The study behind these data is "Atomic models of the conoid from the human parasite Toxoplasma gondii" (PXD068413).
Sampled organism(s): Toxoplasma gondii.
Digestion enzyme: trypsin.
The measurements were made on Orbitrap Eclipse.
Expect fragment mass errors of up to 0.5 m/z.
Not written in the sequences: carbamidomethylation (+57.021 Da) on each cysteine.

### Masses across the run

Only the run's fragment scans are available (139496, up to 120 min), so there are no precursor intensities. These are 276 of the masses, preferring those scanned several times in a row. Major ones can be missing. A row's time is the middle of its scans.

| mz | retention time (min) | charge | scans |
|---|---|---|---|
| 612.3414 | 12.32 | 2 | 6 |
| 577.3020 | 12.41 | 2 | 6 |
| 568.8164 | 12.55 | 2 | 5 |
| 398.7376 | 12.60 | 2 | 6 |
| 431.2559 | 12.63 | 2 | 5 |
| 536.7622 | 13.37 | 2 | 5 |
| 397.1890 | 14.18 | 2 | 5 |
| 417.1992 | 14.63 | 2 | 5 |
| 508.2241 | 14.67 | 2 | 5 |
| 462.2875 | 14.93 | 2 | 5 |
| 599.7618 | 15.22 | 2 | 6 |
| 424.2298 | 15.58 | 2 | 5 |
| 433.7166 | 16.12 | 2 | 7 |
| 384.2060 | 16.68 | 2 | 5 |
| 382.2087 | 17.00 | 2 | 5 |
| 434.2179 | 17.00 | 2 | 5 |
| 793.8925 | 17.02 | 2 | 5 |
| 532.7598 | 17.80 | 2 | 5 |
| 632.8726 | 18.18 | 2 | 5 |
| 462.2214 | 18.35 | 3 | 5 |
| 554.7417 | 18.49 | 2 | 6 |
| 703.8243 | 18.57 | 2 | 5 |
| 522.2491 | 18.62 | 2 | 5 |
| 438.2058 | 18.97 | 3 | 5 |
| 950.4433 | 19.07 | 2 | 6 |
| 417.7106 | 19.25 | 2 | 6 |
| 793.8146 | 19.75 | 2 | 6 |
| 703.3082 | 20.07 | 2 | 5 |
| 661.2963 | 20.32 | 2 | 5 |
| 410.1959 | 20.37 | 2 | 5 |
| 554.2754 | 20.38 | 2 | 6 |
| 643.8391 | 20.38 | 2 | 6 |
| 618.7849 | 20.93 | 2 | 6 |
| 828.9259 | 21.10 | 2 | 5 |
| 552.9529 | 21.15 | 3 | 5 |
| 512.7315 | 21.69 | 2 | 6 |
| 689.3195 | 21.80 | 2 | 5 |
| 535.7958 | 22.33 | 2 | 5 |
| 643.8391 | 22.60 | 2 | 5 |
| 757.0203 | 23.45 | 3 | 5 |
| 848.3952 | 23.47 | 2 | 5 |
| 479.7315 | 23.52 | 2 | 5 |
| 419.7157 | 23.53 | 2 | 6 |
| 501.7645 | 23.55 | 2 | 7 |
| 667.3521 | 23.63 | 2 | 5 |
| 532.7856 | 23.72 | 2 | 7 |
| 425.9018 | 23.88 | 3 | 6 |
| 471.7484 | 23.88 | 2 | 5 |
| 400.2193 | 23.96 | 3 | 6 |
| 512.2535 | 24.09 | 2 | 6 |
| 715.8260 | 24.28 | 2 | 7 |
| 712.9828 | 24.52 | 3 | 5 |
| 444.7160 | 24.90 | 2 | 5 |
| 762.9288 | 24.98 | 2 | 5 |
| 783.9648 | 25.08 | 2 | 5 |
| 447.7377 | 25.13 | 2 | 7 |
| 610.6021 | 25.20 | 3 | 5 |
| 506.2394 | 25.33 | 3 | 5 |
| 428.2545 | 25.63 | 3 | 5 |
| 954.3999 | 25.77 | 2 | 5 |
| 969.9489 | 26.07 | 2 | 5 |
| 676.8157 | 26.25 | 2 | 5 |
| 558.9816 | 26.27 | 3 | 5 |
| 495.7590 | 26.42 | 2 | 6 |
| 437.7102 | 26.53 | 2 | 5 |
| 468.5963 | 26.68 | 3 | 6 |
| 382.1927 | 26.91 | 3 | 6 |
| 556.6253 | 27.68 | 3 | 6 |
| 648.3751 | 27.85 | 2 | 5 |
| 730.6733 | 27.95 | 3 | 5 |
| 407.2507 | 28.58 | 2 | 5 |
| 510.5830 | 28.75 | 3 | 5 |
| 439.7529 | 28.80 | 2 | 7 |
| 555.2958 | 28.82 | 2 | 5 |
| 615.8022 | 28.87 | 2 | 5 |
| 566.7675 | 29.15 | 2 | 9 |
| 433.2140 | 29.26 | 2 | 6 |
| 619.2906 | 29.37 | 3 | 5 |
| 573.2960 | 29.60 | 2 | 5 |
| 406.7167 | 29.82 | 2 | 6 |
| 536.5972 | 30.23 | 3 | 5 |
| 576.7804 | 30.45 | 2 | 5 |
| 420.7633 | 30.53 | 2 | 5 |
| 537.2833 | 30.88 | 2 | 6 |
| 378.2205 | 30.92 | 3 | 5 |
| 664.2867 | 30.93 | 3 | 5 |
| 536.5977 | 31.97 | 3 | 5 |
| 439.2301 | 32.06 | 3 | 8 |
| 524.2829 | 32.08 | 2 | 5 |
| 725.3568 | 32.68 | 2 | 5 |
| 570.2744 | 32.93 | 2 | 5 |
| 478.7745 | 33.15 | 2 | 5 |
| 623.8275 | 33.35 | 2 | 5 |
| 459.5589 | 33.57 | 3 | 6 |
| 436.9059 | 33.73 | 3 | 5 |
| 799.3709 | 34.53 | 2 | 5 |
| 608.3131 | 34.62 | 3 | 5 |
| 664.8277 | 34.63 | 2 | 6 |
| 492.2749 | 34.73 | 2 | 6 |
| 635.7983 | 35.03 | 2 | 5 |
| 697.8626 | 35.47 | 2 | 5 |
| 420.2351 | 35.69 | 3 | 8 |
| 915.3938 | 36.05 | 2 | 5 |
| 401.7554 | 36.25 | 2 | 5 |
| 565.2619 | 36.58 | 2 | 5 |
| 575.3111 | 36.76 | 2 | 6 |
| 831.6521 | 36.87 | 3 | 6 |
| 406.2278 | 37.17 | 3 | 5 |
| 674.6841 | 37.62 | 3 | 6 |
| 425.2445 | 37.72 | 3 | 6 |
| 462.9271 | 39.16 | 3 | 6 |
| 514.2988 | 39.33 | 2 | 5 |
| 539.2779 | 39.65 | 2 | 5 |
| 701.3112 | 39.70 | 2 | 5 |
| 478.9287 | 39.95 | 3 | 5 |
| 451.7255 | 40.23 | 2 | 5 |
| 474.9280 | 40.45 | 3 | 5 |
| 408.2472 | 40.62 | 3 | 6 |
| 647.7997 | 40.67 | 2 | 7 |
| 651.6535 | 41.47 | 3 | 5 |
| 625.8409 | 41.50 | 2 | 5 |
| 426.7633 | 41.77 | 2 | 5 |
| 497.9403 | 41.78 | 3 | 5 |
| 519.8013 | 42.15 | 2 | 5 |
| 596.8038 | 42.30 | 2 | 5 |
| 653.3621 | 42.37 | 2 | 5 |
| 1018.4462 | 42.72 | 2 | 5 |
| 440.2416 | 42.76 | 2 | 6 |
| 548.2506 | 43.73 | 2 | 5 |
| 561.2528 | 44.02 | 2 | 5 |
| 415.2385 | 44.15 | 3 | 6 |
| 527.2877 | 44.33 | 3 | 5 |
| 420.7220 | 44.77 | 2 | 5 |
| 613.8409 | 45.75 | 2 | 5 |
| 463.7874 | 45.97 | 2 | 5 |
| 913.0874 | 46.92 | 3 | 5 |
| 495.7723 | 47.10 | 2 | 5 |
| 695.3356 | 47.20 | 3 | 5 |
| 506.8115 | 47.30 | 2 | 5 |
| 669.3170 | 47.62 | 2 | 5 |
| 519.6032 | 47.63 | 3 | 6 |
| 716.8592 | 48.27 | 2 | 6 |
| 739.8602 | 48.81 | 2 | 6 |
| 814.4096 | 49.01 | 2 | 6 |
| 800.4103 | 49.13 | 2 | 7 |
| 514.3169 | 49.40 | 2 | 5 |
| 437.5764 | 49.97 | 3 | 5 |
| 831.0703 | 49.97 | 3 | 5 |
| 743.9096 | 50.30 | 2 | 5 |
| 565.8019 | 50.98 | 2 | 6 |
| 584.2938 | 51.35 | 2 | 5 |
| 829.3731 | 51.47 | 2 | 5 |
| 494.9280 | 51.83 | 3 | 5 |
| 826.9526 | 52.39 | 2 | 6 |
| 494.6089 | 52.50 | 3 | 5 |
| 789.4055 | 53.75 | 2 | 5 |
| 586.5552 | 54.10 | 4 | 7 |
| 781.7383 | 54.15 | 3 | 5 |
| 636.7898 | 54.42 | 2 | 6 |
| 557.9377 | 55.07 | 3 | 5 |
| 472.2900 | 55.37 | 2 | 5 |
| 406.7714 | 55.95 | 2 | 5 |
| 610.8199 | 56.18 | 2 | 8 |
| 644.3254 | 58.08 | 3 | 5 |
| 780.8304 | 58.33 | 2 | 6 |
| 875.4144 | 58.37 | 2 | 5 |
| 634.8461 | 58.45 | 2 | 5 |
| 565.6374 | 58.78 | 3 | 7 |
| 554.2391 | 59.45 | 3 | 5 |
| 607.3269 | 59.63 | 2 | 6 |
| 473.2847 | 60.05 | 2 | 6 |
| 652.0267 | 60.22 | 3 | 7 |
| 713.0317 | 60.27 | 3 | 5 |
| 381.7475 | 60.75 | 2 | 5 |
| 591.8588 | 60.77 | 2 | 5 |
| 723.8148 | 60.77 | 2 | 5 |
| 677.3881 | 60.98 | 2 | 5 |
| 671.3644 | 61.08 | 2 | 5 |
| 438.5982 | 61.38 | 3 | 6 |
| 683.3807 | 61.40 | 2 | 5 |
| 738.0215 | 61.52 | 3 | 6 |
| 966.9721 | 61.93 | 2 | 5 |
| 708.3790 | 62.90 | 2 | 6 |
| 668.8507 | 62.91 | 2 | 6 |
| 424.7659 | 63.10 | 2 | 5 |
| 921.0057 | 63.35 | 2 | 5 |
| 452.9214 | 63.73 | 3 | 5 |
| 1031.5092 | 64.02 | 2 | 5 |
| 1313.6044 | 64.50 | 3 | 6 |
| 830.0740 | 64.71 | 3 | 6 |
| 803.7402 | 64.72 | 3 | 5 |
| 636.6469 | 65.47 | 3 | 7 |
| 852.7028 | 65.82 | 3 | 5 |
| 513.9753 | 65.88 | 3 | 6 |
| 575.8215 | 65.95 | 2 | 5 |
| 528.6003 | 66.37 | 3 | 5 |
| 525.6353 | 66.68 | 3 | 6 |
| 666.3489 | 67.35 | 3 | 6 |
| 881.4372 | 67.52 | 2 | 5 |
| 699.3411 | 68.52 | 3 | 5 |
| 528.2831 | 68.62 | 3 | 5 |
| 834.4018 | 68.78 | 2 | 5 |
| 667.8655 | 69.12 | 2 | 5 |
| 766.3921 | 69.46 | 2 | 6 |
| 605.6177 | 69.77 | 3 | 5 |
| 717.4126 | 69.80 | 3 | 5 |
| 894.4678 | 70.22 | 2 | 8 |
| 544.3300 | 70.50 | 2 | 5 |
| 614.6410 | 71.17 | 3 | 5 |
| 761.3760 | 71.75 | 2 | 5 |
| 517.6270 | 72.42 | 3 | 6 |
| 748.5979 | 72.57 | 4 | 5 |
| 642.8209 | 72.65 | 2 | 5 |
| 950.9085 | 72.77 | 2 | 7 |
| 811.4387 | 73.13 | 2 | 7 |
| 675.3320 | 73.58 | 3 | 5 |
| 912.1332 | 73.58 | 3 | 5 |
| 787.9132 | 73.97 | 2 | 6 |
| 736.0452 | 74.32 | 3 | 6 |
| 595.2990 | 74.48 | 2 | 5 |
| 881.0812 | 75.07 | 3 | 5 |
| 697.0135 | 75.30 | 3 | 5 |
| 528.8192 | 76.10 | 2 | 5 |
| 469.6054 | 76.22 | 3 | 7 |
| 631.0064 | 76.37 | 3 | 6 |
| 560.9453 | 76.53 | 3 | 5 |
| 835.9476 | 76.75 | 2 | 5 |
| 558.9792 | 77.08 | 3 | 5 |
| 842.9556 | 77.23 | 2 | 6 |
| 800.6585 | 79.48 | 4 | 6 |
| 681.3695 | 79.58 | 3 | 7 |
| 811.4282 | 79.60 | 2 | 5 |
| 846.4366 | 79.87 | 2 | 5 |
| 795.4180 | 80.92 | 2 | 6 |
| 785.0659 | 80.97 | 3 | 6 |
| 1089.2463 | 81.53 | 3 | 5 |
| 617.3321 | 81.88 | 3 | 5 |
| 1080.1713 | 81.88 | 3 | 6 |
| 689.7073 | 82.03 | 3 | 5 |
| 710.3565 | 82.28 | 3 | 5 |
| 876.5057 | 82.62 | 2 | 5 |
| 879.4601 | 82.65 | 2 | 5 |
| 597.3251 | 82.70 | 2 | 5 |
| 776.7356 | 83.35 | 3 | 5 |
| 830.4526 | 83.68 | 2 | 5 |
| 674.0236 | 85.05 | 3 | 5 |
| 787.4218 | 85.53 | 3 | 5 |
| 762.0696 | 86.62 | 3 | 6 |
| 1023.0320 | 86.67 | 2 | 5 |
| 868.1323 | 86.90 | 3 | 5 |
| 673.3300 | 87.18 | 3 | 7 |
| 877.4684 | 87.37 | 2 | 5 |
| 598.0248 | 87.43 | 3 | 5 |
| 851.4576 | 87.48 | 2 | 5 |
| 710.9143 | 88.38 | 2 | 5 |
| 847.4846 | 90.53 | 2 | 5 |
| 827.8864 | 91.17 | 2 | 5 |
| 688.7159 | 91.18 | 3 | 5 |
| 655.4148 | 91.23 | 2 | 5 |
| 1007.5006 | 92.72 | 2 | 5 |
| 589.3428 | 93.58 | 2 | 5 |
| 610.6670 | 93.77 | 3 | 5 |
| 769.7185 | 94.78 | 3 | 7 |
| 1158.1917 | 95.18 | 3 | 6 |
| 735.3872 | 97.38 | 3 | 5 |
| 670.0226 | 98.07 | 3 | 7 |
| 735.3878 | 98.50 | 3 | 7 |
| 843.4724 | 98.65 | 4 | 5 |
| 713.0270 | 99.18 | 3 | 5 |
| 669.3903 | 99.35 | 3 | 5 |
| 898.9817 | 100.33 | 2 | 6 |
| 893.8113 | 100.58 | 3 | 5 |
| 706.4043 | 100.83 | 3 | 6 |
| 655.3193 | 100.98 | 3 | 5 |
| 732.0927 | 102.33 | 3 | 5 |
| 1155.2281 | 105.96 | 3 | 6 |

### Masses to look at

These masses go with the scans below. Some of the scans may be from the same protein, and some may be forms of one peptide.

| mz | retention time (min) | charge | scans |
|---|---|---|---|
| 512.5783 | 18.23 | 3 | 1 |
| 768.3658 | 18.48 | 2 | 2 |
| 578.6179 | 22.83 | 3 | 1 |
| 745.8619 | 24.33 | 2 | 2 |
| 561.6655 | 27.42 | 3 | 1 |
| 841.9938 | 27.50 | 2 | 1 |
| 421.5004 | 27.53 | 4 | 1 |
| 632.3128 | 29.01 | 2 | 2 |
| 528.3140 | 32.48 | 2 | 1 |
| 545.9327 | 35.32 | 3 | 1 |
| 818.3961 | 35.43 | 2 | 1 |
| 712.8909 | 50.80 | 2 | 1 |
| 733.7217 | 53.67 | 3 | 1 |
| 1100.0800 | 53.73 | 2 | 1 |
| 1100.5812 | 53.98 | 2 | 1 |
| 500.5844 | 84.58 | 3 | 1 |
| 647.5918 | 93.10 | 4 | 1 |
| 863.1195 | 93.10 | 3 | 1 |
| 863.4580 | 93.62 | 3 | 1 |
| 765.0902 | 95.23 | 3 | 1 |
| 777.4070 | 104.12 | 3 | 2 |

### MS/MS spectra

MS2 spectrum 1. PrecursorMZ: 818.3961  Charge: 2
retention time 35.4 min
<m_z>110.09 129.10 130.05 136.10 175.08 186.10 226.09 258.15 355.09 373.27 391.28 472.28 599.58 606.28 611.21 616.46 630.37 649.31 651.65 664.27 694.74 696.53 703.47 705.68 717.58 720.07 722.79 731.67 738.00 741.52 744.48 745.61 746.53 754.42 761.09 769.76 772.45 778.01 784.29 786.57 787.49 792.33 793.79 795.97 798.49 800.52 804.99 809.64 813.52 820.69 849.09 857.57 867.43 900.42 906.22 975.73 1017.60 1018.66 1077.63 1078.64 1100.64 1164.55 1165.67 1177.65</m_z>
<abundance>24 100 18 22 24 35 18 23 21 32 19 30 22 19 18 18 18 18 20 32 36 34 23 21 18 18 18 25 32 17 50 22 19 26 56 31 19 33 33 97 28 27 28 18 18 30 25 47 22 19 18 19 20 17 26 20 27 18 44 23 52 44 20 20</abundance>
Fragment matches: 175.08 [y(1) +R], 373.27 [y(3) +VV], 616.46 [y(5) +NE], 744.48 [y(6) +Q], 857.57 [y(7) +L], 1017.60 [y(8) +C], 1164.55 [y(9) +M[Oxidation]], 696.53 [y(11)++ +KV], 761.09 [y(12)++ +E], 472.28 [b(4)], 809.64 [parent-H2O++], 745.61 [y(6) M+1], 1018.66 [y(8) M+1], 1165.67 [y(9) M+1]
Leading candidate: DEKVM[Oxidation]CLQNEVVR
Probability: 0.99
Source protein: Uncharacterized protein (TGME49_230340, S8GB40)

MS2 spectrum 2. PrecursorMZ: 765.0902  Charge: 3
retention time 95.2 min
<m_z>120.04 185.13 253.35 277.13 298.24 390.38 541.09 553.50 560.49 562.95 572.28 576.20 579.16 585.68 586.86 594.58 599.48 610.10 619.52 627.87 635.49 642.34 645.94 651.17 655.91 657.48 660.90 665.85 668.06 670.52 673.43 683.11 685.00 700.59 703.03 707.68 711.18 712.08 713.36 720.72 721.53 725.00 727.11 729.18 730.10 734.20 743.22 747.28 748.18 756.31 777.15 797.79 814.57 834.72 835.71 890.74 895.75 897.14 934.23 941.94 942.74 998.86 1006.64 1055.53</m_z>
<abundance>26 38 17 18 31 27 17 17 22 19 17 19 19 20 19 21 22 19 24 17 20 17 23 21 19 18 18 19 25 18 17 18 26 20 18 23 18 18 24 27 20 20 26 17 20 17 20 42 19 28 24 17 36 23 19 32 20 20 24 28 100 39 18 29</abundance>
Fragment matches: 657.48 [y(5)], 655.91 [y(11)++], 720.72 [y(12)++ +E], 777.15 [y(13)++ +L], 834.72 [y(14)++ +D], 941.94 [y(16)++ +SQ], 998.86 [y(17)++ +L], 1055.53 [y(18)++ +L], 185.13 [b(2) +LA], 298.24 [b(3) +L]
Leading candidate: LALLSQDLEQTSSHLQQLLR
Probability: 0.55
Also possible: anything else, probability 0.45
Source protein: Uncharacterized protein (TGME49_230340, S8GB40), if the peptide is right

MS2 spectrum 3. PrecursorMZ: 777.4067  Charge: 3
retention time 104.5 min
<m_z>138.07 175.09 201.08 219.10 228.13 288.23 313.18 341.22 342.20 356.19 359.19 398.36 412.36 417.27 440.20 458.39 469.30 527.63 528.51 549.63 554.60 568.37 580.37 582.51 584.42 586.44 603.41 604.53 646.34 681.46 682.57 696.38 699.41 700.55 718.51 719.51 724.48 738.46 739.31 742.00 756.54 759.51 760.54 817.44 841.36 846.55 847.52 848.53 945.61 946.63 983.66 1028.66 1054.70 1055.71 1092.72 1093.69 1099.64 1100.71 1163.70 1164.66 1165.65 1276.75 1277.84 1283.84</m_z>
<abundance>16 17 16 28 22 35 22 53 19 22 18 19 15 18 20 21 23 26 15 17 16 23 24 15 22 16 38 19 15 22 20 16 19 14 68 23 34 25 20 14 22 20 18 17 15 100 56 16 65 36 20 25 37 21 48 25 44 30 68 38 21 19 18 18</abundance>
Fragment matches: 175.09 [y(1) +R], 417.27 [y(3) +EL], 603.41 [y(5) +SV], 718.51 [y(6) +D], 846.55 [y(7) +Q], 945.61 [y(8) +V], 1092.72 [y(9) +M[Oxidation]], 1163.70 [y(10) +A], 582.51 [y(10)++], 1276.75 [y(11) +I], 201.08 [b(2) +EA], 359.19 [b(4) +SA], 458.39 [b(5) +V], 586.44 [b(6) +Q], 699.41 [b(7) +L], 756.54 [b(8) +G], 983.66 [b(10) +VQ], 1054.70 [b(11) +A], 584.42 [b(12)++ +I], 341.22 [b(4)-H2O], 568.37 [b(6)-H2O], 681.46 [b(7)-H2O], 288.23 [b(3) or y(2)], 738.46 [y(13)++ or b(8)-H2O], 604.53 [y(5) M+1], 719.51 [y(6) M+1], 847.52 [y(7) M+1], 946.63 [y(8) M+1], 1055.71 [b(11) M+1], 1093.69 [y(9) M+1], 1164.66 [y(10) M+1], 1277.84 [y(11) M+1]
Leading candidate: EASAVQLGVQAIAM[Oxidation]VQDSVELR
Probability: 0.99
Source protein: Uncharacterized protein (TGME49_230340, S8GB40)

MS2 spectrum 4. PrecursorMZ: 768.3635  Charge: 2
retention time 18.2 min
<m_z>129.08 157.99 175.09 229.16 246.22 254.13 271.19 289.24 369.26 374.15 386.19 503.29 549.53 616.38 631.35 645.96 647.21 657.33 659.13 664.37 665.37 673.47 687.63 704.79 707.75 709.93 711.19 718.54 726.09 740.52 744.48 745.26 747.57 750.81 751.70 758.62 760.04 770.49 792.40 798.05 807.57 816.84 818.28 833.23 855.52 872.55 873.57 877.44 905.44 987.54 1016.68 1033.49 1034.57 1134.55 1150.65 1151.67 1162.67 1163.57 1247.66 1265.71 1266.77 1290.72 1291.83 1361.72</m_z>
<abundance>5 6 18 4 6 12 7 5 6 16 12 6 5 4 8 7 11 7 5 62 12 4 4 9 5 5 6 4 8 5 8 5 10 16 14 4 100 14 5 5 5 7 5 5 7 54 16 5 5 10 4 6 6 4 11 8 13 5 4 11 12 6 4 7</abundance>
Fragment matches: 175.09 [y(1) +R], 246.22 [y(2) +A], 374.15 [y(3) +Q], 503.29 [y(4) +E], 631.35 [y(5) +Q], 744.48 [y(6) +L], 872.55 [y(7) +Q], 987.54 [y(8) +D], 1150.65 [y(9) +Y], 1265.71 [y(10) +D], 271.19 [b(2) +NR], 386.19 [b(3) +D], 664.37 [b(5) +YD], 792.40 [b(6) +Q], 905.44 [b(7) +L], 1033.49 [b(8) +Q], 1162.67 [b(9) +E], 1290.72 [b(10) +Q], 1361.72 [b(11) +A], 229.16 [y(2)-NH3], 855.52 [y(7)-NH3], 1247.66 [y(10)-H2O], 254.13 [b(2)-NH3], 369.26 [b(3)-NH3], 647.21 [b(5)-NH3], 877.44 [a(7)], 1134.55 [a(9)], 665.37 [b(5) M+1], 873.57 [y(7) M+1], 1151.67 [y(9) M+1], 1163.57 [b(9) M+1], 1291.83 [b(10) M+1]
Leading candidate: NRDYDQLQEQAR
Probability: 0.99
Source protein: Uncharacterized protein (TGME49_230340, S8GB40)

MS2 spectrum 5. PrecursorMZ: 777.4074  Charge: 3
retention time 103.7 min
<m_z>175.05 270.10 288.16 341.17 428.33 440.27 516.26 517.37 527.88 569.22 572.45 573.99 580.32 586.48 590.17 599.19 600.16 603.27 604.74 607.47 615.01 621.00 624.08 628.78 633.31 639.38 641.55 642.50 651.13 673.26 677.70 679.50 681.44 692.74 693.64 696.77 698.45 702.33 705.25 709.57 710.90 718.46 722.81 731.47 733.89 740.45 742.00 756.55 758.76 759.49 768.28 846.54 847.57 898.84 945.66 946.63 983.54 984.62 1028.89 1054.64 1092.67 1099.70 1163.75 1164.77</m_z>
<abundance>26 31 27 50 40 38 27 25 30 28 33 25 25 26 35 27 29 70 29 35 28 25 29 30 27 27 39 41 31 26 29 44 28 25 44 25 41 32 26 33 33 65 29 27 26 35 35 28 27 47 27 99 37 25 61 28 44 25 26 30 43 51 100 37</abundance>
Same precursor as scan 3. Shared peaks include that scan's b(11), y(1), y(5), y(6), y(7), y(8), y(9) and y(10).
Fragment matches: 175.05 [y(1) +R], 516.26 [y(4) +VEL], 603.27 [y(5) +S], 718.46 [y(6) +D], 846.54 [y(7) +Q], 945.66 [y(8) +V], 1092.67 [y(9) +M[Oxidation]], 1163.75 [y(10) +A], 756.55 [b(8)], 983.54 [b(10) +VQ], 1054.64 [b(11) +A], 527.88 [b(11)++], 693.64 [b(14)++ +IAM[Oxidation]], 440.27 [b(5)-H2O], 681.44 [b(7)-H2O], 288.16 [b(3) or y(2)], 586.48 [b(6) or y(5)-NH3], 847.57 [y(7) M+1], 946.63 [y(8) M+1], 984.62 [b(10) M+1], 1164.77 [y(10) M+1]
Leading candidate: EASAVQLGVQAIAM[Oxidation]VQDSVELR
Probability: 0.99
Source protein: Uncharacterized protein (TGME49_230340, S8GB40)

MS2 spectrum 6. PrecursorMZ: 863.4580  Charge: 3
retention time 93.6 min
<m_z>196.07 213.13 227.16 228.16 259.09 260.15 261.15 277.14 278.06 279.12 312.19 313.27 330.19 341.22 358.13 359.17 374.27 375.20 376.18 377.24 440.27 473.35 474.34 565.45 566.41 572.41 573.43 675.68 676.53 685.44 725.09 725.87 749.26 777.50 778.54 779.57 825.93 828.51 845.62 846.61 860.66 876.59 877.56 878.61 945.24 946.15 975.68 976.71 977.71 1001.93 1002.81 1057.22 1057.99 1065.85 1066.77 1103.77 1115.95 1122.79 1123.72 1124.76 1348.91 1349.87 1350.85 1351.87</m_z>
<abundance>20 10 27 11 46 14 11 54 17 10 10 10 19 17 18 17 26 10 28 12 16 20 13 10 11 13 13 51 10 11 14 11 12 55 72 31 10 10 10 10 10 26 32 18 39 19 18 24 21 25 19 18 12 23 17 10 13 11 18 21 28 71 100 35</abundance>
Fragment matches: 860.66 [y(7)], 975.68 [y(8) +D], 1103.77 [y(9) +Q], 1349.87 [y(11) +M[Oxidation]V], 675.68 [y(11)++], 945.24 [y(17)++], 1001.93 [y(18)++ +L], 1065.85 [y(19)++ +Q], 259.09 [y(2)-NH3], 341.22 [b(4)-H2O], 440.27 [b(5)-H2O]
Leading candidate: EASAVQLGVQAIAM[Oxidation]VQDSVELREK selected as M+1
Probability: 0.45
Also possible: anything else, probability 0.55
Source protein: Uncharacterized protein (TGME49_230340, S8GB40), if the peptide is right

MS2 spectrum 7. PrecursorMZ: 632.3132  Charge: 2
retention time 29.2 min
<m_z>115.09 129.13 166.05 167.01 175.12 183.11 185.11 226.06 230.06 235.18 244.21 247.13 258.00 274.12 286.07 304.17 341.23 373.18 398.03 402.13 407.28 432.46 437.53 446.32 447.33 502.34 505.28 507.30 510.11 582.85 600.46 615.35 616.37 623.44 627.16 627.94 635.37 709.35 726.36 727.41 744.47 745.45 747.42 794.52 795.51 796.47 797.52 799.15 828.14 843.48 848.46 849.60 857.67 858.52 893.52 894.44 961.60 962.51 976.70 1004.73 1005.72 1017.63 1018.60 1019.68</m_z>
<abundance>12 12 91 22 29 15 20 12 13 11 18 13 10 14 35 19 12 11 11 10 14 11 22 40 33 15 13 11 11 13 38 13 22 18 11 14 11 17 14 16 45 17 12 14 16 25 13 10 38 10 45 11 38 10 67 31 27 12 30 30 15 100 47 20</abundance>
Compared with scan 1, the neutral mass is about 372.17 Da lighter. The peaks in common include scan 1's y(1), y(3), y(5), y(6), y(7) and y(8).
Fragment matches: 175.12 [y(1) +R], 274.12 [y(2) +V], 373.18 [y(3) +V], 616.37 [y(5) +NE], 744.47 [y(6) +Q], 857.67 [y(7) +L], 1017.63 [y(8) +C], 582.85 [y(9)++ +M[Oxidation]], 247.13 [b(2) +VM[Oxidation]], 407.28 [b(3) +C], 727.41 [y(6)-NH3], 502.34 [y(4) or b(4)-H2O], 623.44 [parent-H2O++], 745.45 [y(6) M+1], 858.52 [y(7) M+1], 1018.60 [y(8) M+1]
Leading candidate: VM[Oxidation]CLQNEVVR
Probability: 0.99
Source protein: Uncharacterized protein (TGME49_230340, S8GB40)

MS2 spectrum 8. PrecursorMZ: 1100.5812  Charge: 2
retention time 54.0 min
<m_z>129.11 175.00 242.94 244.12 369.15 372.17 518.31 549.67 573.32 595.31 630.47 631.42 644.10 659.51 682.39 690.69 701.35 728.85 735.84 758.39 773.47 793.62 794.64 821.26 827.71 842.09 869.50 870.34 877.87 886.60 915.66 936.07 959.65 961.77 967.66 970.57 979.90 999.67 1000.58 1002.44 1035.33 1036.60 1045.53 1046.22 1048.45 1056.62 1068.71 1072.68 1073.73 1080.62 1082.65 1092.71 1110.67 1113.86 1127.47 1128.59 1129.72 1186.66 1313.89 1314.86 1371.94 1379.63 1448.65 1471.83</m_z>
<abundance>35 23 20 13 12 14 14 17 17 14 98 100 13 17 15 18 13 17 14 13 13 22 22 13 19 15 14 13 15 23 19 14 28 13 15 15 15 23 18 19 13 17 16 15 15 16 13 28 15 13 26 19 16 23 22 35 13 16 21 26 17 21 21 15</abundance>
Fragment matches: 573.32 [y(5)], 959.65 [y(8) +EEQ], 1072.68 [y(9) +L], 1313.89 [y(11) +KI], 936.07 [y(16)++], 773.47 [b(7)], 886.60 [b(8) +I], 970.57 [b(17)++], 129.11 [y(1)-H2O], 869.50 [b(8)-NH3], 1110.67 [b(10)-NH3], 1073.73 [y(9) M+1]
Leading candidate: AEKGEEEIKILEEQQNALK selected as M+1
Probability: 0.99
Source protein: Uncharacterized protein (TGME49_230340, S8GB40)

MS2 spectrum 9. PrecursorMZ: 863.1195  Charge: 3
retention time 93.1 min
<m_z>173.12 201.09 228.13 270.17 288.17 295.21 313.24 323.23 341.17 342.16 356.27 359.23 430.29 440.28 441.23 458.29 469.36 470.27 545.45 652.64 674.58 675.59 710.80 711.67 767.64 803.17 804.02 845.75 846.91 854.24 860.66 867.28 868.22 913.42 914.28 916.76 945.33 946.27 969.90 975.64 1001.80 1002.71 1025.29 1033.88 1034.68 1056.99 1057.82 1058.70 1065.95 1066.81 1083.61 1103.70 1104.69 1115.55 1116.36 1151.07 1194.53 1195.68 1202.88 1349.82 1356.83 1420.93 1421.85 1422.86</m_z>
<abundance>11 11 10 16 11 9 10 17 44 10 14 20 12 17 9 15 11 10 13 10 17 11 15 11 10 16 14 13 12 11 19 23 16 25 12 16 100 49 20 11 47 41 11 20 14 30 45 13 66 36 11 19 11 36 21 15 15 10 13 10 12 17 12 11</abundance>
Against scan 5, this peptide measures about 257.14 Da heavier. Moved by the same mass: that scan's y(5) to 860.66 (y(7) here), y(6) to 975.64 (y(8) here), y(7) to 1103.70 (y(9) here), y(8) to 1202.88 (y(10) here), y(9) to 1349.82 (y(11) here).
Fragment matches: 545.45 [y(4)], 674.58 [y(5) +E], 860.66 [y(7) +SV], 975.64 [y(8) +D], 1103.70 [y(9) +Q], 1202.88 [y(10) +V], 1349.82 [y(11) +M[Oxidation]], 1420.93 [y(12) +A], 803.17 [y(14)++ +AI], 867.28 [y(15)++ +Q], 916.76 [y(16)++ +V], 945.33 [y(17)++ +G], 1001.80 [y(18)++ +L], 1065.95 [y(19)++ +Q], 1115.55 [y(20)++ +V], 1151.07 [y(21)++ +A], 1194.53 [y(22)++ +S], 201.09 [b(2) +EA], 288.17 [b(3) +S], 359.23 [b(4) +A], 458.29 [b(5) +V], 270.17 [b(3)-H2O], 440.28 [b(5)-H2O], 767.64 [y(13)++ or y(21)+++], 1104.69 [y(9) M+1], 1421.85 [y(12) M+1]
Leading candidate: EASAVQLGVQAIAM[Oxidation]VQDSVELREK
Probability: 0.99
Source protein: Uncharacterized protein (TGME49_230340, S8GB40)

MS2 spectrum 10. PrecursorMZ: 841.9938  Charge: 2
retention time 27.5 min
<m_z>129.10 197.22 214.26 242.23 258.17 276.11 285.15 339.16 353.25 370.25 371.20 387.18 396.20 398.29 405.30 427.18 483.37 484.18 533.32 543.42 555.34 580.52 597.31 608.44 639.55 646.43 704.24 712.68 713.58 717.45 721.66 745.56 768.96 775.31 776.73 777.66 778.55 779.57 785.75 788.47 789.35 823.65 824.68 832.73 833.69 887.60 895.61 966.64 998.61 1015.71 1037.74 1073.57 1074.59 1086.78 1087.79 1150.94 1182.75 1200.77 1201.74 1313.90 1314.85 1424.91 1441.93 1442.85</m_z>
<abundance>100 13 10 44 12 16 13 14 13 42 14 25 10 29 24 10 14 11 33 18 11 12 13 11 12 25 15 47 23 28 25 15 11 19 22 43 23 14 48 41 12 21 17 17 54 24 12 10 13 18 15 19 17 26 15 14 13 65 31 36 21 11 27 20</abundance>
Fragment matches: 276.11 [y(2) +EK], 405.30 [y(3) +E], 533.32 [y(4) +K], 646.43 [y(5) +L], 717.45 [y(6) +A], 788.47 [y(7) +A], 887.60 [y(8) +V], 1015.71 [y(9) +Q], 1086.78 [y(10) +A], 1200.77 [y(11) +N], 1313.90 [y(12) +L], 1441.93 [y(13) +Q], 721.66 [y(13)++], 785.75 [y(14)++ +K], 242.23 [b(2) +IK], 370.25 [b(3) +Q], 483.37 [b(4) +L], 597.31 [b(5) +N], 895.61 [b(8) +AQV], 966.64 [b(9) +A], 1037.74 [b(10) +A], 129.10 [y(1)-H2O], 258.17 [y(2)-H2O], 387.18 [y(3)-H2O], 998.61 [y(9)-NH3], 1182.75 [y(11)-H2O], 712.68 [y(13)-H2O++], 353.25 [b(3)-NH3], 580.52 [b(5)-NH3], 214.26 [a(2)], 371.20 [b(3) M+1], 789.35 [y(7) M+1], 1087.79 [y(10) M+1], 1201.74 [y(11) M+1], 1314.85 [y(12) M+1], 1442.85 [y(13) M+1]
Leading candidate: IKQLNAQVAALKEEK
Probability: 0.99
Source protein: Uncharacterized protein (TGME49_230340, S8GB40)

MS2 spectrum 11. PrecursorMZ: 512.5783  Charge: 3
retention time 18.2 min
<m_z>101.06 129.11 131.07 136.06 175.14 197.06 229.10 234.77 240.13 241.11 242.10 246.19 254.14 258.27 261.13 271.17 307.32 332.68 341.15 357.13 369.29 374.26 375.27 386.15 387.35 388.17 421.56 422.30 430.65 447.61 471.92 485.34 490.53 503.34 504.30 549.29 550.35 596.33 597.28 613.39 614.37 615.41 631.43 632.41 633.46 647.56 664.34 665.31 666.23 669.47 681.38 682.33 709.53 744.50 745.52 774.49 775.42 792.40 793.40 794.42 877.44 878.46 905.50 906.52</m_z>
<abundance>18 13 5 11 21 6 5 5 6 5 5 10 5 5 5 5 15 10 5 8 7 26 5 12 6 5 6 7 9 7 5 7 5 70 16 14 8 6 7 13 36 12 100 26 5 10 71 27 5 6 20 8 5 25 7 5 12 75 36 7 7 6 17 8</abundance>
The same neutral mass as scan 4, at another charge and at about the same time. Recurring here: that scan's b(6), b(7), y(1), y(2), y(3), y(4), y(5) and y(6).
Fragment matches: 175.14 [y(1) +R], 246.19 [y(2) +A], 374.26 [y(3) +Q], 503.34 [y(4) +E], 631.43 [y(5) +Q], 744.50 [y(6) +L], 271.17 [b(2) +NR], 386.15 [b(3) +D], 549.29 [b(4) +Y], 664.34 [b(5) +D], 332.68 [b(5)++], 792.40 [b(6) +Q], 905.50 [b(7) +L], 681.38 [b(11)++], 613.39 [y(5)-H2O], 614.37 [y(5)-NH3], 254.14 [b(2)-NH3], 369.29 [b(3)-NH3], 136.06 [Y immonium], 375.27 [y(3) M+1], 504.30 [y(4) M+1], 615.41 [y(5)-NH3 M+1], 632.41 [y(5) M+1], 665.31 [b(5) M+1], 745.52 [y(6) M+1], 793.40 [b(6) M+1], 906.52 [b(7) M+1]
Leading candidate: NRDYDQLQEQAR
Probability: 0.99
Source protein: Uncharacterized protein (TGME49_230340, S8GB40)

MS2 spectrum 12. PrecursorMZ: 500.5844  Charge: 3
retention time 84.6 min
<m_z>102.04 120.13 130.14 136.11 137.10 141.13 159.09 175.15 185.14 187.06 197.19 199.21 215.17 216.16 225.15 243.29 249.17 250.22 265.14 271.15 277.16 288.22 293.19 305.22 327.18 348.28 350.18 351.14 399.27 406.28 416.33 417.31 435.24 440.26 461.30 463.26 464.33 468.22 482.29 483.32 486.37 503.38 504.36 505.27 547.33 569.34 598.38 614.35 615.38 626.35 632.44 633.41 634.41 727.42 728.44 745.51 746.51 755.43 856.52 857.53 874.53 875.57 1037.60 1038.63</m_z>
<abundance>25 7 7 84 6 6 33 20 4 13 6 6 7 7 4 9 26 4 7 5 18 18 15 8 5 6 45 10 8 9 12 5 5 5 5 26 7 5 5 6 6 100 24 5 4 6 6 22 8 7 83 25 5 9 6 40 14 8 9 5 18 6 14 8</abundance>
Fragment matches: 175.15 [y(1) +R], 288.22 [y(2) +L], 416.33 [y(3) +Q], 503.38 [y(4) +S], 632.44 [y(5) +E], 745.51 [y(6) +L], 874.53 [y(7) +E], 1037.60 [y(8) +Y], 187.06 [b(2) +DA], 350.18 [b(3) +Y], 463.26 [b(4) +L], 626.35 [b(5) +Y], 755.43 [b(6) +E], 399.27 [y(3)-NH3], 486.37 [y(4)-NH3], 614.35 [y(5)-H2O], 856.52 [y(7)-H2O], 159.09 [a(2)], 727.42 [y(6)-H2O or a(6)], 136.11 [Y immonium], 351.14 [b(3) M+1], 417.31 [y(3) M+1], 464.33 [b(4) M+1], 504.36 [y(4) M+1], 633.41 [y(5) M+1], 746.51 [y(6) M+1], 875.57 [y(7) M+1], 1038.63 [y(8) M+1]
Leading candidate: DAYLYELESQLR
Probability: 0.99
Source protein: Uncharacterized protein (TGME49_230340, S8GB40)

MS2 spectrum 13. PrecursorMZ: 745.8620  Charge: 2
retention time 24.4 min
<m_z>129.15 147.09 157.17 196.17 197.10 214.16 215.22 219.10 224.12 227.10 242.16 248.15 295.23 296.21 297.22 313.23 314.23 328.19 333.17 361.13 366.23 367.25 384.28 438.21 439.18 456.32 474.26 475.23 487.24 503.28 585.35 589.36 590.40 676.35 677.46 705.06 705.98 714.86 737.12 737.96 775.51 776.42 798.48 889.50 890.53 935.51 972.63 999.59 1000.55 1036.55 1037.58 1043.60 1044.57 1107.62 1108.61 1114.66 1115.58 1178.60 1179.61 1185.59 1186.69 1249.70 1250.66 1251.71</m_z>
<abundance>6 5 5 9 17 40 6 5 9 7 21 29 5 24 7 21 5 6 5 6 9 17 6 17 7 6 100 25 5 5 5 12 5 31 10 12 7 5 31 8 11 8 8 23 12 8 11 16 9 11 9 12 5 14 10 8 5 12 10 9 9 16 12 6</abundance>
Fragment matches: 147.09 [y(1) +K], 248.15 [y(2) +T], 474.26 [y(4) +PE], 589.36 [y(5) +D], 676.35 [y(6) +S], 775.51 [y(7) +V], 889.50 [y(8) +N], 1036.55 [y(9) +M[Oxidation]], 1107.62 [y(10) +A], 1178.60 [y(11) +A], 1249.70 [y(12) +A], 242.16 [b(2) +QL], 313.23 [b(3) +A], 384.28 [b(4) +A], 1114.66 [b(11)], 129.15 [y(1)-H2O], 456.32 [y(4)-H2O], 224.12 [b(2)-H2O], 295.23 [b(3)-H2O], 296.21 [b(3)-NH3], 366.23 [b(4)-H2O], 367.25 [b(4)-NH3], 438.21 [b(5)-NH3], 585.35 [b(6)-NH3], 798.48 [b(8)-NH3], 999.59 [b(10)-H2O], 214.16 [a(2)], 737.12 [parent-H2O++], 475.23 [y(4) M+1], 590.40 [y(5) M+1], 677.46 [y(6) M+1], 890.53 [y(8) M+1], 1000.55 [b(10)-H2O M+1], 1037.58 [y(9) M+1], 1108.61 [y(10) M+1], 1115.58 [b(11) M+1], 1179.61 [y(11) M+1], 1250.66 [y(12) M+1]
Leading candidate: QLAAAM[Oxidation]NVSDPETK
Probability: 0.99
Source protein: Uncharacterized protein (TGME49_230340, S8GB40)

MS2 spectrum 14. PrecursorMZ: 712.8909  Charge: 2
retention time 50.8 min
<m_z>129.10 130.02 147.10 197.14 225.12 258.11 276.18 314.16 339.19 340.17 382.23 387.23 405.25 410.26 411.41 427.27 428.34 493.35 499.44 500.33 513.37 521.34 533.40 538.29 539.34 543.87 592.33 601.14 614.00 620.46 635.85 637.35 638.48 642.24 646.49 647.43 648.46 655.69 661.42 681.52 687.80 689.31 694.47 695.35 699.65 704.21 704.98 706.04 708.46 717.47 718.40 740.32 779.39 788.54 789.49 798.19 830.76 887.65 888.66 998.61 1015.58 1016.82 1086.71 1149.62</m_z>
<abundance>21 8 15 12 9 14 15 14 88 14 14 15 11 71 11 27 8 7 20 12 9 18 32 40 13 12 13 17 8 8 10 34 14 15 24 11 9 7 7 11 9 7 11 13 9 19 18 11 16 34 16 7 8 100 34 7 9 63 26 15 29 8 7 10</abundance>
Compared with scan 10, this peptide measures about 258.21 Da lighter. Shared peaks include scan 10's y(3), y(4), y(5), y(6), y(7), y(8), y(9) and y(10). Shifted by that mass: that scan's b(4) to 225.12 (b(2) here), b(5) to 339.19 (b(3) here), b(8) to 637.35 (b(6) here), b(9) to 708.46 (b(7) here), b(10) to 779.39 (b(8) here).
Fragment matches: 147.10 [y(1) +K], 276.18 [y(2) +E], 405.25 [y(3) +E], 533.40 [y(4) +K], 646.49 [y(5) +L], 717.47 [y(6) +A], 788.54 [y(7) +A], 887.65 [y(8) +V], 1015.58 [y(9) +Q], 1086.71 [y(10) +A], 543.87 [y(10)++], 601.14 [y(11)++ +N], 225.12 [b(2) +[Gln->pyro-Glu]-QL], 339.19 [b(3) +N], 410.26 [b(4) +A], 538.29 [b(5) +Q], 637.35 [b(6) +V], 708.46 [b(7) +A], 779.39 [b(8) +A], 1149.62 [b(11) +LKE], 129.10 [y(1)-H2O], 387.23 [y(3)-H2O], 998.61 [y(9)-NH3], 521.34 [b(5)-NH3], 620.46 [b(6)-NH3], 197.14 [a(2)], 382.23 [a(4)], 704.21 [parent-H2O++], 411.41 [b(4) M+1], 539.34 [b(5) M+1], 638.48 [b(6) M+1], 647.43 [y(5) M+1], 718.40 [y(6) M+1], 789.49 [y(7) M+1], 888.66 [y(8) M+1]
Leading candidate: [Gln->pyro-Glu]-QLNAQVAALKEEK
Probability: 0.99
Source protein: Uncharacterized protein (TGME49_230340, S8GB40)

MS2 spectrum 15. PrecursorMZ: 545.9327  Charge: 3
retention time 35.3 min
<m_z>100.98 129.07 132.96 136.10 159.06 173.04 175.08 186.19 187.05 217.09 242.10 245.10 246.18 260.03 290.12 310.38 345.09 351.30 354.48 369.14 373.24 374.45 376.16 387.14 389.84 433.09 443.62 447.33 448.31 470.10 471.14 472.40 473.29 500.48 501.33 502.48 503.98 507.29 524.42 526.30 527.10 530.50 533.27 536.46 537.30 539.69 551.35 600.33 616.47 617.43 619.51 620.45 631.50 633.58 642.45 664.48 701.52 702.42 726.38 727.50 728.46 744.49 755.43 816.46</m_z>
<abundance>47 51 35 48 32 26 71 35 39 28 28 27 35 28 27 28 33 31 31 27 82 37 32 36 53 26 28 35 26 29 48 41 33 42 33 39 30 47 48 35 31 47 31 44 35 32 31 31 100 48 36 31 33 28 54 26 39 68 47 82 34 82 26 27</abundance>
The same neutral mass as scan 1, in a different charge state and at about the same time. The peaks in common include scan 1's b(4), y(1), y(5) and y(6).
Fragment matches: 175.08 [y(1) +R], 502.48 [y(4) +EVV], 616.47 [y(5) +N], 744.49 [y(6) +Q], 245.10 [b(2) +DE], 472.40 [b(4) +KV], 310.38 [b(5)++ +M[Oxidation]], 217.09 [a(2)], 373.24 [y(3) or b(3)], 617.43 [y(5) M+1]
Leading candidate: DEKVM[Oxidation]CLQNEVVR
Probability: 0.99
Source protein: Uncharacterized protein (TGME49_230340, S8GB40)

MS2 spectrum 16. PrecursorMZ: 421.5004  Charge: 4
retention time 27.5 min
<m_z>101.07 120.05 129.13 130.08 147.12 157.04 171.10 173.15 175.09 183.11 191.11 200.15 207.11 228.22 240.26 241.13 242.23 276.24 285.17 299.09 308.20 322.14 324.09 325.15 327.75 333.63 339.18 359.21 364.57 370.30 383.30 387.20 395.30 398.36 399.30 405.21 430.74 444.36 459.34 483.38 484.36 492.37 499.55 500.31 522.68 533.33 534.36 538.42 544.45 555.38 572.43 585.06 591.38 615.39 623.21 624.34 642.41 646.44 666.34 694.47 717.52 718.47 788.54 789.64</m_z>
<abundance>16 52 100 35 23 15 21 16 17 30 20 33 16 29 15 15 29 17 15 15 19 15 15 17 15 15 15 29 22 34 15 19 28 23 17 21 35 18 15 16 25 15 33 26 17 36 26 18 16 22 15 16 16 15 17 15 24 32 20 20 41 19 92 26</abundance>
The same neutral mass as scan 10, at another charge and at about the same time. Shared peaks include scan 10's b(3), b(4), y(2), y(3), y(4), y(5), y(6) and y(7).
Fragment matches: 147.12 [y(1) +K], 276.24 [y(2) +E], 405.21 [y(3) +E], 533.33 [y(4) +K], 646.44 [y(5) +L], 717.52 [y(6) +A], 788.54 [y(7) +A], 444.36 [y(8)++ +V], 242.23 [b(2) +IK], 370.30 [b(3) +Q], 483.38 [b(4) +L], 129.13 [y(1)-H2O], 387.20 [y(3)-H2O], 718.47 [y(6) M+1], 789.64 [y(7) M+1]
Leading candidate: IKQLNAQVAALKEEK
Probability: 0.99
Source protein: Uncharacterized protein (TGME49_230340, S8GB40)

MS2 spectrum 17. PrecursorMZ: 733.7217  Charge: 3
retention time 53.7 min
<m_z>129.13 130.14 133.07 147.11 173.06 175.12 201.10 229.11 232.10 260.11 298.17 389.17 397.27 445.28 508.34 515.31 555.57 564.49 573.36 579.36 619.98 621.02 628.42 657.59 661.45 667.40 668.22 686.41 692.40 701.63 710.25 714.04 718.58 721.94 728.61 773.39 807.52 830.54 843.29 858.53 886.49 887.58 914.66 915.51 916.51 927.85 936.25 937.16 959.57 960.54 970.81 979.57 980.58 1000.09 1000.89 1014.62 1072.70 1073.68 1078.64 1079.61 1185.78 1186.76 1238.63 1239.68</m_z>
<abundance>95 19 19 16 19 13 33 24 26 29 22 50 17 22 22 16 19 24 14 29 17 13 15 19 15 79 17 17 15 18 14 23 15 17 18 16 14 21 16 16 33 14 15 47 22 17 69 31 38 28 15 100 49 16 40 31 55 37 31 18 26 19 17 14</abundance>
Fragment matches: 147.11 [y(1) +K], 445.28 [y(4) +NAL], 573.36 [y(5) +Q], 830.54 [y(7) +EQ], 959.57 [y(8) +E], 1072.70 [y(9) +L], 1185.78 [y(10) +I], 657.59 [y(11)++ +K], 714.04 [y(12)++ +I], 843.29 [y(14)++ +EE], 936.25 [y(16)++ +GE], 1000.09 [y(17)++ +K], 667.40 [y(17)+++], 710.25 [y(18)+++ +E], 201.10 [b(2) +AE], 515.31 [b(5) +KGE], 773.39 [b(7) +EE], 886.49 [b(8) +I], 1014.62 [b(9) +K], 564.49 [b(10)++ +I], 970.81 [b(17)++], 129.13 [y(1)-H2O], 555.57 [b(10)-H2O++], 858.53 [a(8)], 887.58 [b(8) M+1], 960.54 [y(8) M+1], 1073.68 [y(9) M+1], 1186.76 [y(10) M+1]
Leading candidate: AEKGEEEIKILEEQQNALK
Probability: 0.99
Source protein: Uncharacterized protein (TGME49_230340, S8GB40)

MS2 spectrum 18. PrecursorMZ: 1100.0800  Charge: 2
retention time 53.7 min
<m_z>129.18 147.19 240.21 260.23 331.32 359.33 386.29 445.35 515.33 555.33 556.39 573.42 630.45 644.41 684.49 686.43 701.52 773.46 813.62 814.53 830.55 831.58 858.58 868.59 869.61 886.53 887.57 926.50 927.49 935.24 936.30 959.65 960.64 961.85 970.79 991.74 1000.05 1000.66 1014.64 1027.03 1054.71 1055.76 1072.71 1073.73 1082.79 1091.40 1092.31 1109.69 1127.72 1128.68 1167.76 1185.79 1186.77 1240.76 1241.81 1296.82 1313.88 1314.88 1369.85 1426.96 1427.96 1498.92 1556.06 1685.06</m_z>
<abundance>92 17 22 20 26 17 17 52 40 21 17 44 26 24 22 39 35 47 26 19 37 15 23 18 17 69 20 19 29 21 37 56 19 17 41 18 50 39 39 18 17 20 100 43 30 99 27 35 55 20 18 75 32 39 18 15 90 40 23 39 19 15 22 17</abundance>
The same neutral mass as scan 17, in a different charge state and at about the same time. The peaks in common include that scan's y(4), y(5), y(7), y(8), y(9), y(10), y(16)++ and y(17)++.
Fragment matches: 147.19 [y(1) +K], 260.23 [y(2) +L], 331.32 [y(3) +A], 445.35 [y(4) +N], 573.42 [y(5) +Q], 701.52 [y(6) +Q], 830.55 [y(7) +E], 959.65 [y(8) +E], 1072.71 [y(9) +L], 1185.79 [y(10) +I], 1313.88 [y(11) +K], 1426.96 [y(12) +I], 1556.06 [y(13) +E], 1685.06 [y(14) +E], 936.30 [y(16)++ +GE], 1000.05 [y(17)++ +K], 386.29 [b(4)], 515.33 [b(5) +E], 644.41 [b(6) +E], 773.46 [b(7) +E], 886.53 [b(8) +I], 1014.64 [b(9) +K], 1127.72 [b(10) +I], 1240.76 [b(11) +L], 1369.85 [b(12) +E], 1498.92 [b(13) +E], 935.24 [b(16)++ +QQN], 970.79 [b(17)++ +A], 129.18 [y(1)-H2O], 684.49 [y(6)-NH3], 813.62 [y(7)-NH3], 1054.71 [y(9)-H2O], 1167.76 [y(10)-H2O], 1296.82 [y(11)-NH3], 868.59 [b(8)-H2O], 1109.69 [b(10)-H2O], 858.58 [a(8)], 1055.76 [y(18)-H2O++ or y(9)-NH3], 1091.40 [parent-H2O++], 831.58 [y(7) M+1], 887.57 [b(8) M+1], 960.64 [y(8) M+1], 1073.73 [y(9) M+1], 1128.68 [b(10) M+1], 1186.77 [y(10) M+1], 1241.81 [b(11) M+1], 1314.88 [y(11) M+1], 1427.96 [y(12) M+1]
Leading candidate: AEKGEEEIKILEEQQNALK
Probability: 0.99
Source protein: Uncharacterized protein (TGME49_230340, S8GB40)

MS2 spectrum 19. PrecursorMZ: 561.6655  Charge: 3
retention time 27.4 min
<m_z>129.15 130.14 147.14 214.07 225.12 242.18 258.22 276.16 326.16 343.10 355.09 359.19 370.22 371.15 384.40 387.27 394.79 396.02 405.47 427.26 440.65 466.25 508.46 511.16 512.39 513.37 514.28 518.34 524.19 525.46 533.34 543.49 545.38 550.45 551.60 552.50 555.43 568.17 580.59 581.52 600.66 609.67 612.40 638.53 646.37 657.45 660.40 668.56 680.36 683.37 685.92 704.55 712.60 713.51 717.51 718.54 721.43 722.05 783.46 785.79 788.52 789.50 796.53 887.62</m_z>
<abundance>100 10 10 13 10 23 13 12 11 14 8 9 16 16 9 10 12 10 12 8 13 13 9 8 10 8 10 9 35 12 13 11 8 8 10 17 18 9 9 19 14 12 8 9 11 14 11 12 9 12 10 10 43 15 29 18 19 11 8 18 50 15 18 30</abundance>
Same neutral mass as scan 10, in a different charge state and at about the same time. The peaks in common include scan 10's y(2), y(4), y(5), y(6), y(7), y(8), y(13)++ and y(14)++.
Fragment matches: 147.14 [y(1) +K], 276.16 [y(2) +E], 533.34 [y(4) +KE], 646.37 [y(5) +L], 717.51 [y(6) +A], 788.52 [y(7) +A], 394.79 [y(7)++], 887.62 [y(8) +V], 508.46 [y(9)++ +Q], 657.45 [y(12)++ +LNA], 721.43 [y(13)++ +Q], 785.79 [y(14)++ +K], 524.19 [y(14)+++], 370.22 [b(3) +IKQ], 668.56 [b(6) +LNA], 796.53 [b(7) +Q], 704.55 [b(13)++], 129.15 [y(1)-H2O], 387.27 [y(3)-H2O], 712.60 [y(13)-H2O++], 242.18 [b(2) or b(4)++], 718.54 [y(6) M+1], 789.50 [y(7) M+1]
Leading candidate: IKQLNAQVAALKEEK
Probability: 0.99
Source protein: Uncharacterized protein (TGME49_230340, S8GB40)

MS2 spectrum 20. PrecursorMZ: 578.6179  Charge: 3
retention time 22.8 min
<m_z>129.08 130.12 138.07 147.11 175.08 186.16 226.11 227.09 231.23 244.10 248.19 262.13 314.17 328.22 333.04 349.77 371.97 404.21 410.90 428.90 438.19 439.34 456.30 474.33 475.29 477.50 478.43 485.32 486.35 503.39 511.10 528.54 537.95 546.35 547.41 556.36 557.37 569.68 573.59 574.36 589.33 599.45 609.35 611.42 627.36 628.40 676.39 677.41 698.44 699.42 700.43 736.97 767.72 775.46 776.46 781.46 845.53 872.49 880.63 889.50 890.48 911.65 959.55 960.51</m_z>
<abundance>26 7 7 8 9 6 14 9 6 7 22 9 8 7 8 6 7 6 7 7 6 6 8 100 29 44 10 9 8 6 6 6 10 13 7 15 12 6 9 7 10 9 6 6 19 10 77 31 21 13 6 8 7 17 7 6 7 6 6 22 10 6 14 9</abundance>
Against scan 13, the neutral mass is about 243.12 Da heavier. Recurring here: scan 13's y(1), y(2), y(4), y(5), y(6), y(7) and y(8). Moved by the same mass: that scan's b(2) to 485.32 (b(4) here), b(3) to 556.36 (b(5) here), b(4) to 627.36 (b(6) here).
Fragment matches: 147.11 [y(1) +K], 248.19 [y(2) +T], 474.33 [y(4) +PE], 589.33 [y(5) +D], 676.39 [y(6) +S], 775.46 [y(7) +V], 889.50 [y(8) +N], 244.10 [b(2) +DK], 485.32 [b(4) +QL], 556.36 [b(5) +A], 627.36 [b(6) +A], 314.17 [b(6)++], 698.44 [b(7) +A], 349.77 [b(7)++], 845.53 [b(8) +M[Oxidation]], 959.55 [b(9) +N], 573.59 [b(11)++ +VS], 129.08 [y(1)-H2O], 231.23 [y(2)-NH3], 456.30 [y(4)-H2O], 872.49 [y(8)-NH3], 736.97 [y(14)-H2O++], 226.11 [b(2)-H2O], 609.35 [b(6)-H2O], 599.45 [a(6)], 475.29 [y(4) M+1], 628.40 [b(6) M+1], 677.41 [y(6) M+1], 776.46 [y(7) M+1], 890.48 [y(8) M+1], 960.51 [b(9) M+1]
Leading candidate: DKQLAAAM[Oxidation]NVSDPETK
Probability: 0.99
Source protein: Uncharacterized protein (TGME49_230340, S8GB40)

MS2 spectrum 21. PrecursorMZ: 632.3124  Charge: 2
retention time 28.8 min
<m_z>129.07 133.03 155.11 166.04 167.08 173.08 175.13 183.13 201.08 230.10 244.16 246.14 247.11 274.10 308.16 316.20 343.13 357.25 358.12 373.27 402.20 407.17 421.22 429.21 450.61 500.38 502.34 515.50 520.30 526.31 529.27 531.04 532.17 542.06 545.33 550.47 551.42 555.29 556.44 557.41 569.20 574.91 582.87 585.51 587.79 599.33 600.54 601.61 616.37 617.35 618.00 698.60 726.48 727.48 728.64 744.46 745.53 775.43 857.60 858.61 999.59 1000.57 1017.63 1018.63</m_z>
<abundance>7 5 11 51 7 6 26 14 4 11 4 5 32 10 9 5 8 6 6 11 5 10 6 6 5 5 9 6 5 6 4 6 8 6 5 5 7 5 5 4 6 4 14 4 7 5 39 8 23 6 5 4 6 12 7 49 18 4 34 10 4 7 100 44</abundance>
Same precursor as scan 7 and at about the same time. The peaks in common include scan 7's y(1), y(2), y(3), y(5), y(6), y(7), y(8) and y(9)++.
Fragment matches: 175.13 [y(1) +R], 274.10 [y(2) +V], 373.27 [y(3) +V], 502.34 [y(4) +E], 616.37 [y(5) +N], 744.46 [y(6) +Q], 857.60 [y(7) +L], 1017.63 [y(8) +C], 582.87 [y(9)++ +M[Oxidation]], 247.11 [b(2) +VM[Oxidation]], 407.17 [b(3) +C], 520.30 [b(4) +L], 599.33 [y(5)-NH3], 726.48 [y(6)-H2O], 727.48 [y(6)-NH3], 999.59 [y(8)-H2O], 1000.57 [y(8)-NH3], 230.10 [b(2)-NH3], 617.35 [y(5) M+1], 728.64 [y(6)-NH3 M+1], 745.53 [y(6) M+1], 858.61 [y(7) M+1], 1018.63 [y(8) M+1]
Leading candidate: VM[Oxidation]CLQNEVVR
Probability: 0.99
Source protein: Uncharacterized protein (TGME49_230340, S8GB40)

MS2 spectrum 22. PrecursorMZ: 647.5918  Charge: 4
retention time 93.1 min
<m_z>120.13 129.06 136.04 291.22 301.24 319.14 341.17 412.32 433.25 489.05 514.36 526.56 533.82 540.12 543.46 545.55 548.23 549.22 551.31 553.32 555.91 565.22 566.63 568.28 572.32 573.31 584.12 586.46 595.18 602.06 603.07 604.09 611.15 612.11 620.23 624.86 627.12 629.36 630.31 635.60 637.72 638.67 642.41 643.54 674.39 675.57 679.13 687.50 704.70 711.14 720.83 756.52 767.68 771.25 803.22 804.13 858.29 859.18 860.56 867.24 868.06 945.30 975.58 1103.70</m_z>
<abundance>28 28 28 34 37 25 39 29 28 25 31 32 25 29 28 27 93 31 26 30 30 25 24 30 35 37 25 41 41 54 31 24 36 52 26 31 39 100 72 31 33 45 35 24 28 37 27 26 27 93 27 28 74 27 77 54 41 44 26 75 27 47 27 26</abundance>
Same neutral mass as scan 9, at another charge and at about the same time. The peaks in common include that scan's y(4), y(5), y(7), y(8), y(9), y(14)++, y(15)++ and y(17)++.
Fragment matches: 545.55 [y(4)], 674.39 [y(5) +E], 860.56 [y(7) +SV], 975.58 [y(8) +D], 1103.70 [y(9) +Q], 602.06 [y(10)++ +V], 675.57 [y(11)++ +M[Oxidation]], 711.14 [y(12)++ +A], 803.22 [y(14)++ +AI], 867.24 [y(15)++ +Q], 945.30 [y(17)++ +GV], 586.46 [b(6)], 620.23 [b(13)++], 129.06 [y(1)-H2O], 568.28 [b(6)-H2O], 756.52 [b(8) or y(6)-NH3], 767.68 [y(13)++ or y(21)+++]
Leading candidate: EASAVQLGVQAIAM[Oxidation]VQDSVELREK
Probability: 0.99
Source protein: Uncharacterized protein (TGME49_230340, S8GB40)

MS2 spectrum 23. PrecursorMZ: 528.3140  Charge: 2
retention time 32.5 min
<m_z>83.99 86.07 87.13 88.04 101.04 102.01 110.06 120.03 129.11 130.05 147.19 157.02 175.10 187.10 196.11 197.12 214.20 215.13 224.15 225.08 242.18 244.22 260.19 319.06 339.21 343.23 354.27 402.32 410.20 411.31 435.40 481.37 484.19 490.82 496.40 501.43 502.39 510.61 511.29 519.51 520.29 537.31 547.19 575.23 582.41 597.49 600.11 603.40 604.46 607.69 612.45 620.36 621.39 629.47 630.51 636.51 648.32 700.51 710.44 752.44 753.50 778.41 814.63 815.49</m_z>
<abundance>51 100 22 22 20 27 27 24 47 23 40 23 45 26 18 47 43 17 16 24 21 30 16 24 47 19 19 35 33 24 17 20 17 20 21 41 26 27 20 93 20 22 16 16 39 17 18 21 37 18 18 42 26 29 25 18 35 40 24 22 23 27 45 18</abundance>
Fragment matches: 147.19 [y(1) +K], 260.19 [y(2) +L], 402.32 [y(4) +AA], 501.43 [y(5) +V], 629.47 [y(6) +Q], 700.51 [y(7) +A], 814.63 [y(8) +N], 242.18 [b(2) +QL], 129.11 [y(1)-H2O], 612.45 [y(6)-NH3], 224.15 [b(2)-H2O], 339.21 [b(3)-NH3], 410.20 [b(4)-NH3], 537.31 [b(5)-H2O], 636.51 [b(6)-H2O], 778.41 [b(8)-H2O], 101.04 [a(1)], 214.20 [a(2)], 519.51 [parent-H2O++], 86.07 [L/I immonium], 815.49 [y(8) M+1]
Leading candidate: QLNAQVAALK
Probability: 0.99
Source protein: Uncharacterized protein (TGME49_230340, S8GB40)

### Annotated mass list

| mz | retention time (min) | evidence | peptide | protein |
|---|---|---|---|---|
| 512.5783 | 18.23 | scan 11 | NRDYDQLQEQAR | Uncharacterized protein (S8GB40) |
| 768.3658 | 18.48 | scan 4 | NRDYDQLQEQAR | Uncharacterized protein (S8GB40) |
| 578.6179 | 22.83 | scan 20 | DKQLAAAM[Oxidation]NVSDPETK | Uncharacterized protein (S8GB40) |
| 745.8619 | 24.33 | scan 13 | QLAAAM[Oxidation]NVSDPETK | Uncharacterized protein (S8GB40) |
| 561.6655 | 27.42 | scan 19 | IKQLNAQVAALKEEK | Uncharacterized protein (S8GB40) |
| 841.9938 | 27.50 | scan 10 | IKQLNAQVAALKEEK | Uncharacterized protein (S8GB40) |
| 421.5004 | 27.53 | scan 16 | IKQLNAQVAALKEEK | Uncharacterized protein (S8GB40) |
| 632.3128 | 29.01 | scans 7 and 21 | VM[Oxidation]CLQNEVVR | Uncharacterized protein (S8GB40) |
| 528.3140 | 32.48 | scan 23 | QLNAQVAALK | Uncharacterized protein (S8GB40) |
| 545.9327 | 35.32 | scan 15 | DEKVM[Oxidation]CLQNEVVR | Uncharacterized protein (S8GB40) |
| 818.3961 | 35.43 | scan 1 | DEKVM[Oxidation]CLQNEVVR | Uncharacterized protein (S8GB40) |
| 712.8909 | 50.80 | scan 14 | [Gln->pyro-Glu]-QLNAQVAALKEEK | Uncharacterized protein (S8GB40) |
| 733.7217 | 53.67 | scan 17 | AEKGEEEIKILEEQQNALK | Uncharacterized protein (S8GB40) |
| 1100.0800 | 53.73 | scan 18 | AEKGEEEIKILEEQQNALK | Uncharacterized protein (S8GB40) |
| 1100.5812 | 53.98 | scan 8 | AEKGEEEIKILEEQQNALK selected as M+1 | Uncharacterized protein (S8GB40) |
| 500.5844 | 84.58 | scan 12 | DAYLYELESQLR | Uncharacterized protein (S8GB40) |
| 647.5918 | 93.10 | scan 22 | EASAVQLGVQAIAM[Oxidation]VQDSVELREK | Uncharacterized protein (S8GB40) |
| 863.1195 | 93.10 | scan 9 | EASAVQLGVQAIAM[Oxidation]VQDSVELREK | Uncharacterized protein (S8GB40) |
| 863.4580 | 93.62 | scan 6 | EASAVQLGVQAIAM[Oxidation]VQDSVELREK selected as M+1 (only a guess) | Uncharacterized protein (S8GB40), if the peptide is right |
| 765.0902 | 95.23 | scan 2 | LALLSQDLEQTSSHLQQLLR (uncertain) | Uncharacterized protein (S8GB40), if the peptide is right |
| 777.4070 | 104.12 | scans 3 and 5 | EASAVQLGVQAIAM[Oxidation]VQDSVELR | Uncharacterized protein (S8GB40) |

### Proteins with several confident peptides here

- Scans 1, 3, 4, 5, 7, 8, 9, 10, 11, 12, 13, 14, 15, 16, 17, 18, 19, 20, 21, 22 and 23: 12 peptides of Uncharacterized protein (TGME49_230340, S8GB40). These scans cover residues 496-550, 596-607, 617-635, 642-654 and 691-702 of its 949 residues. Scans 2 and 6 may belong here too.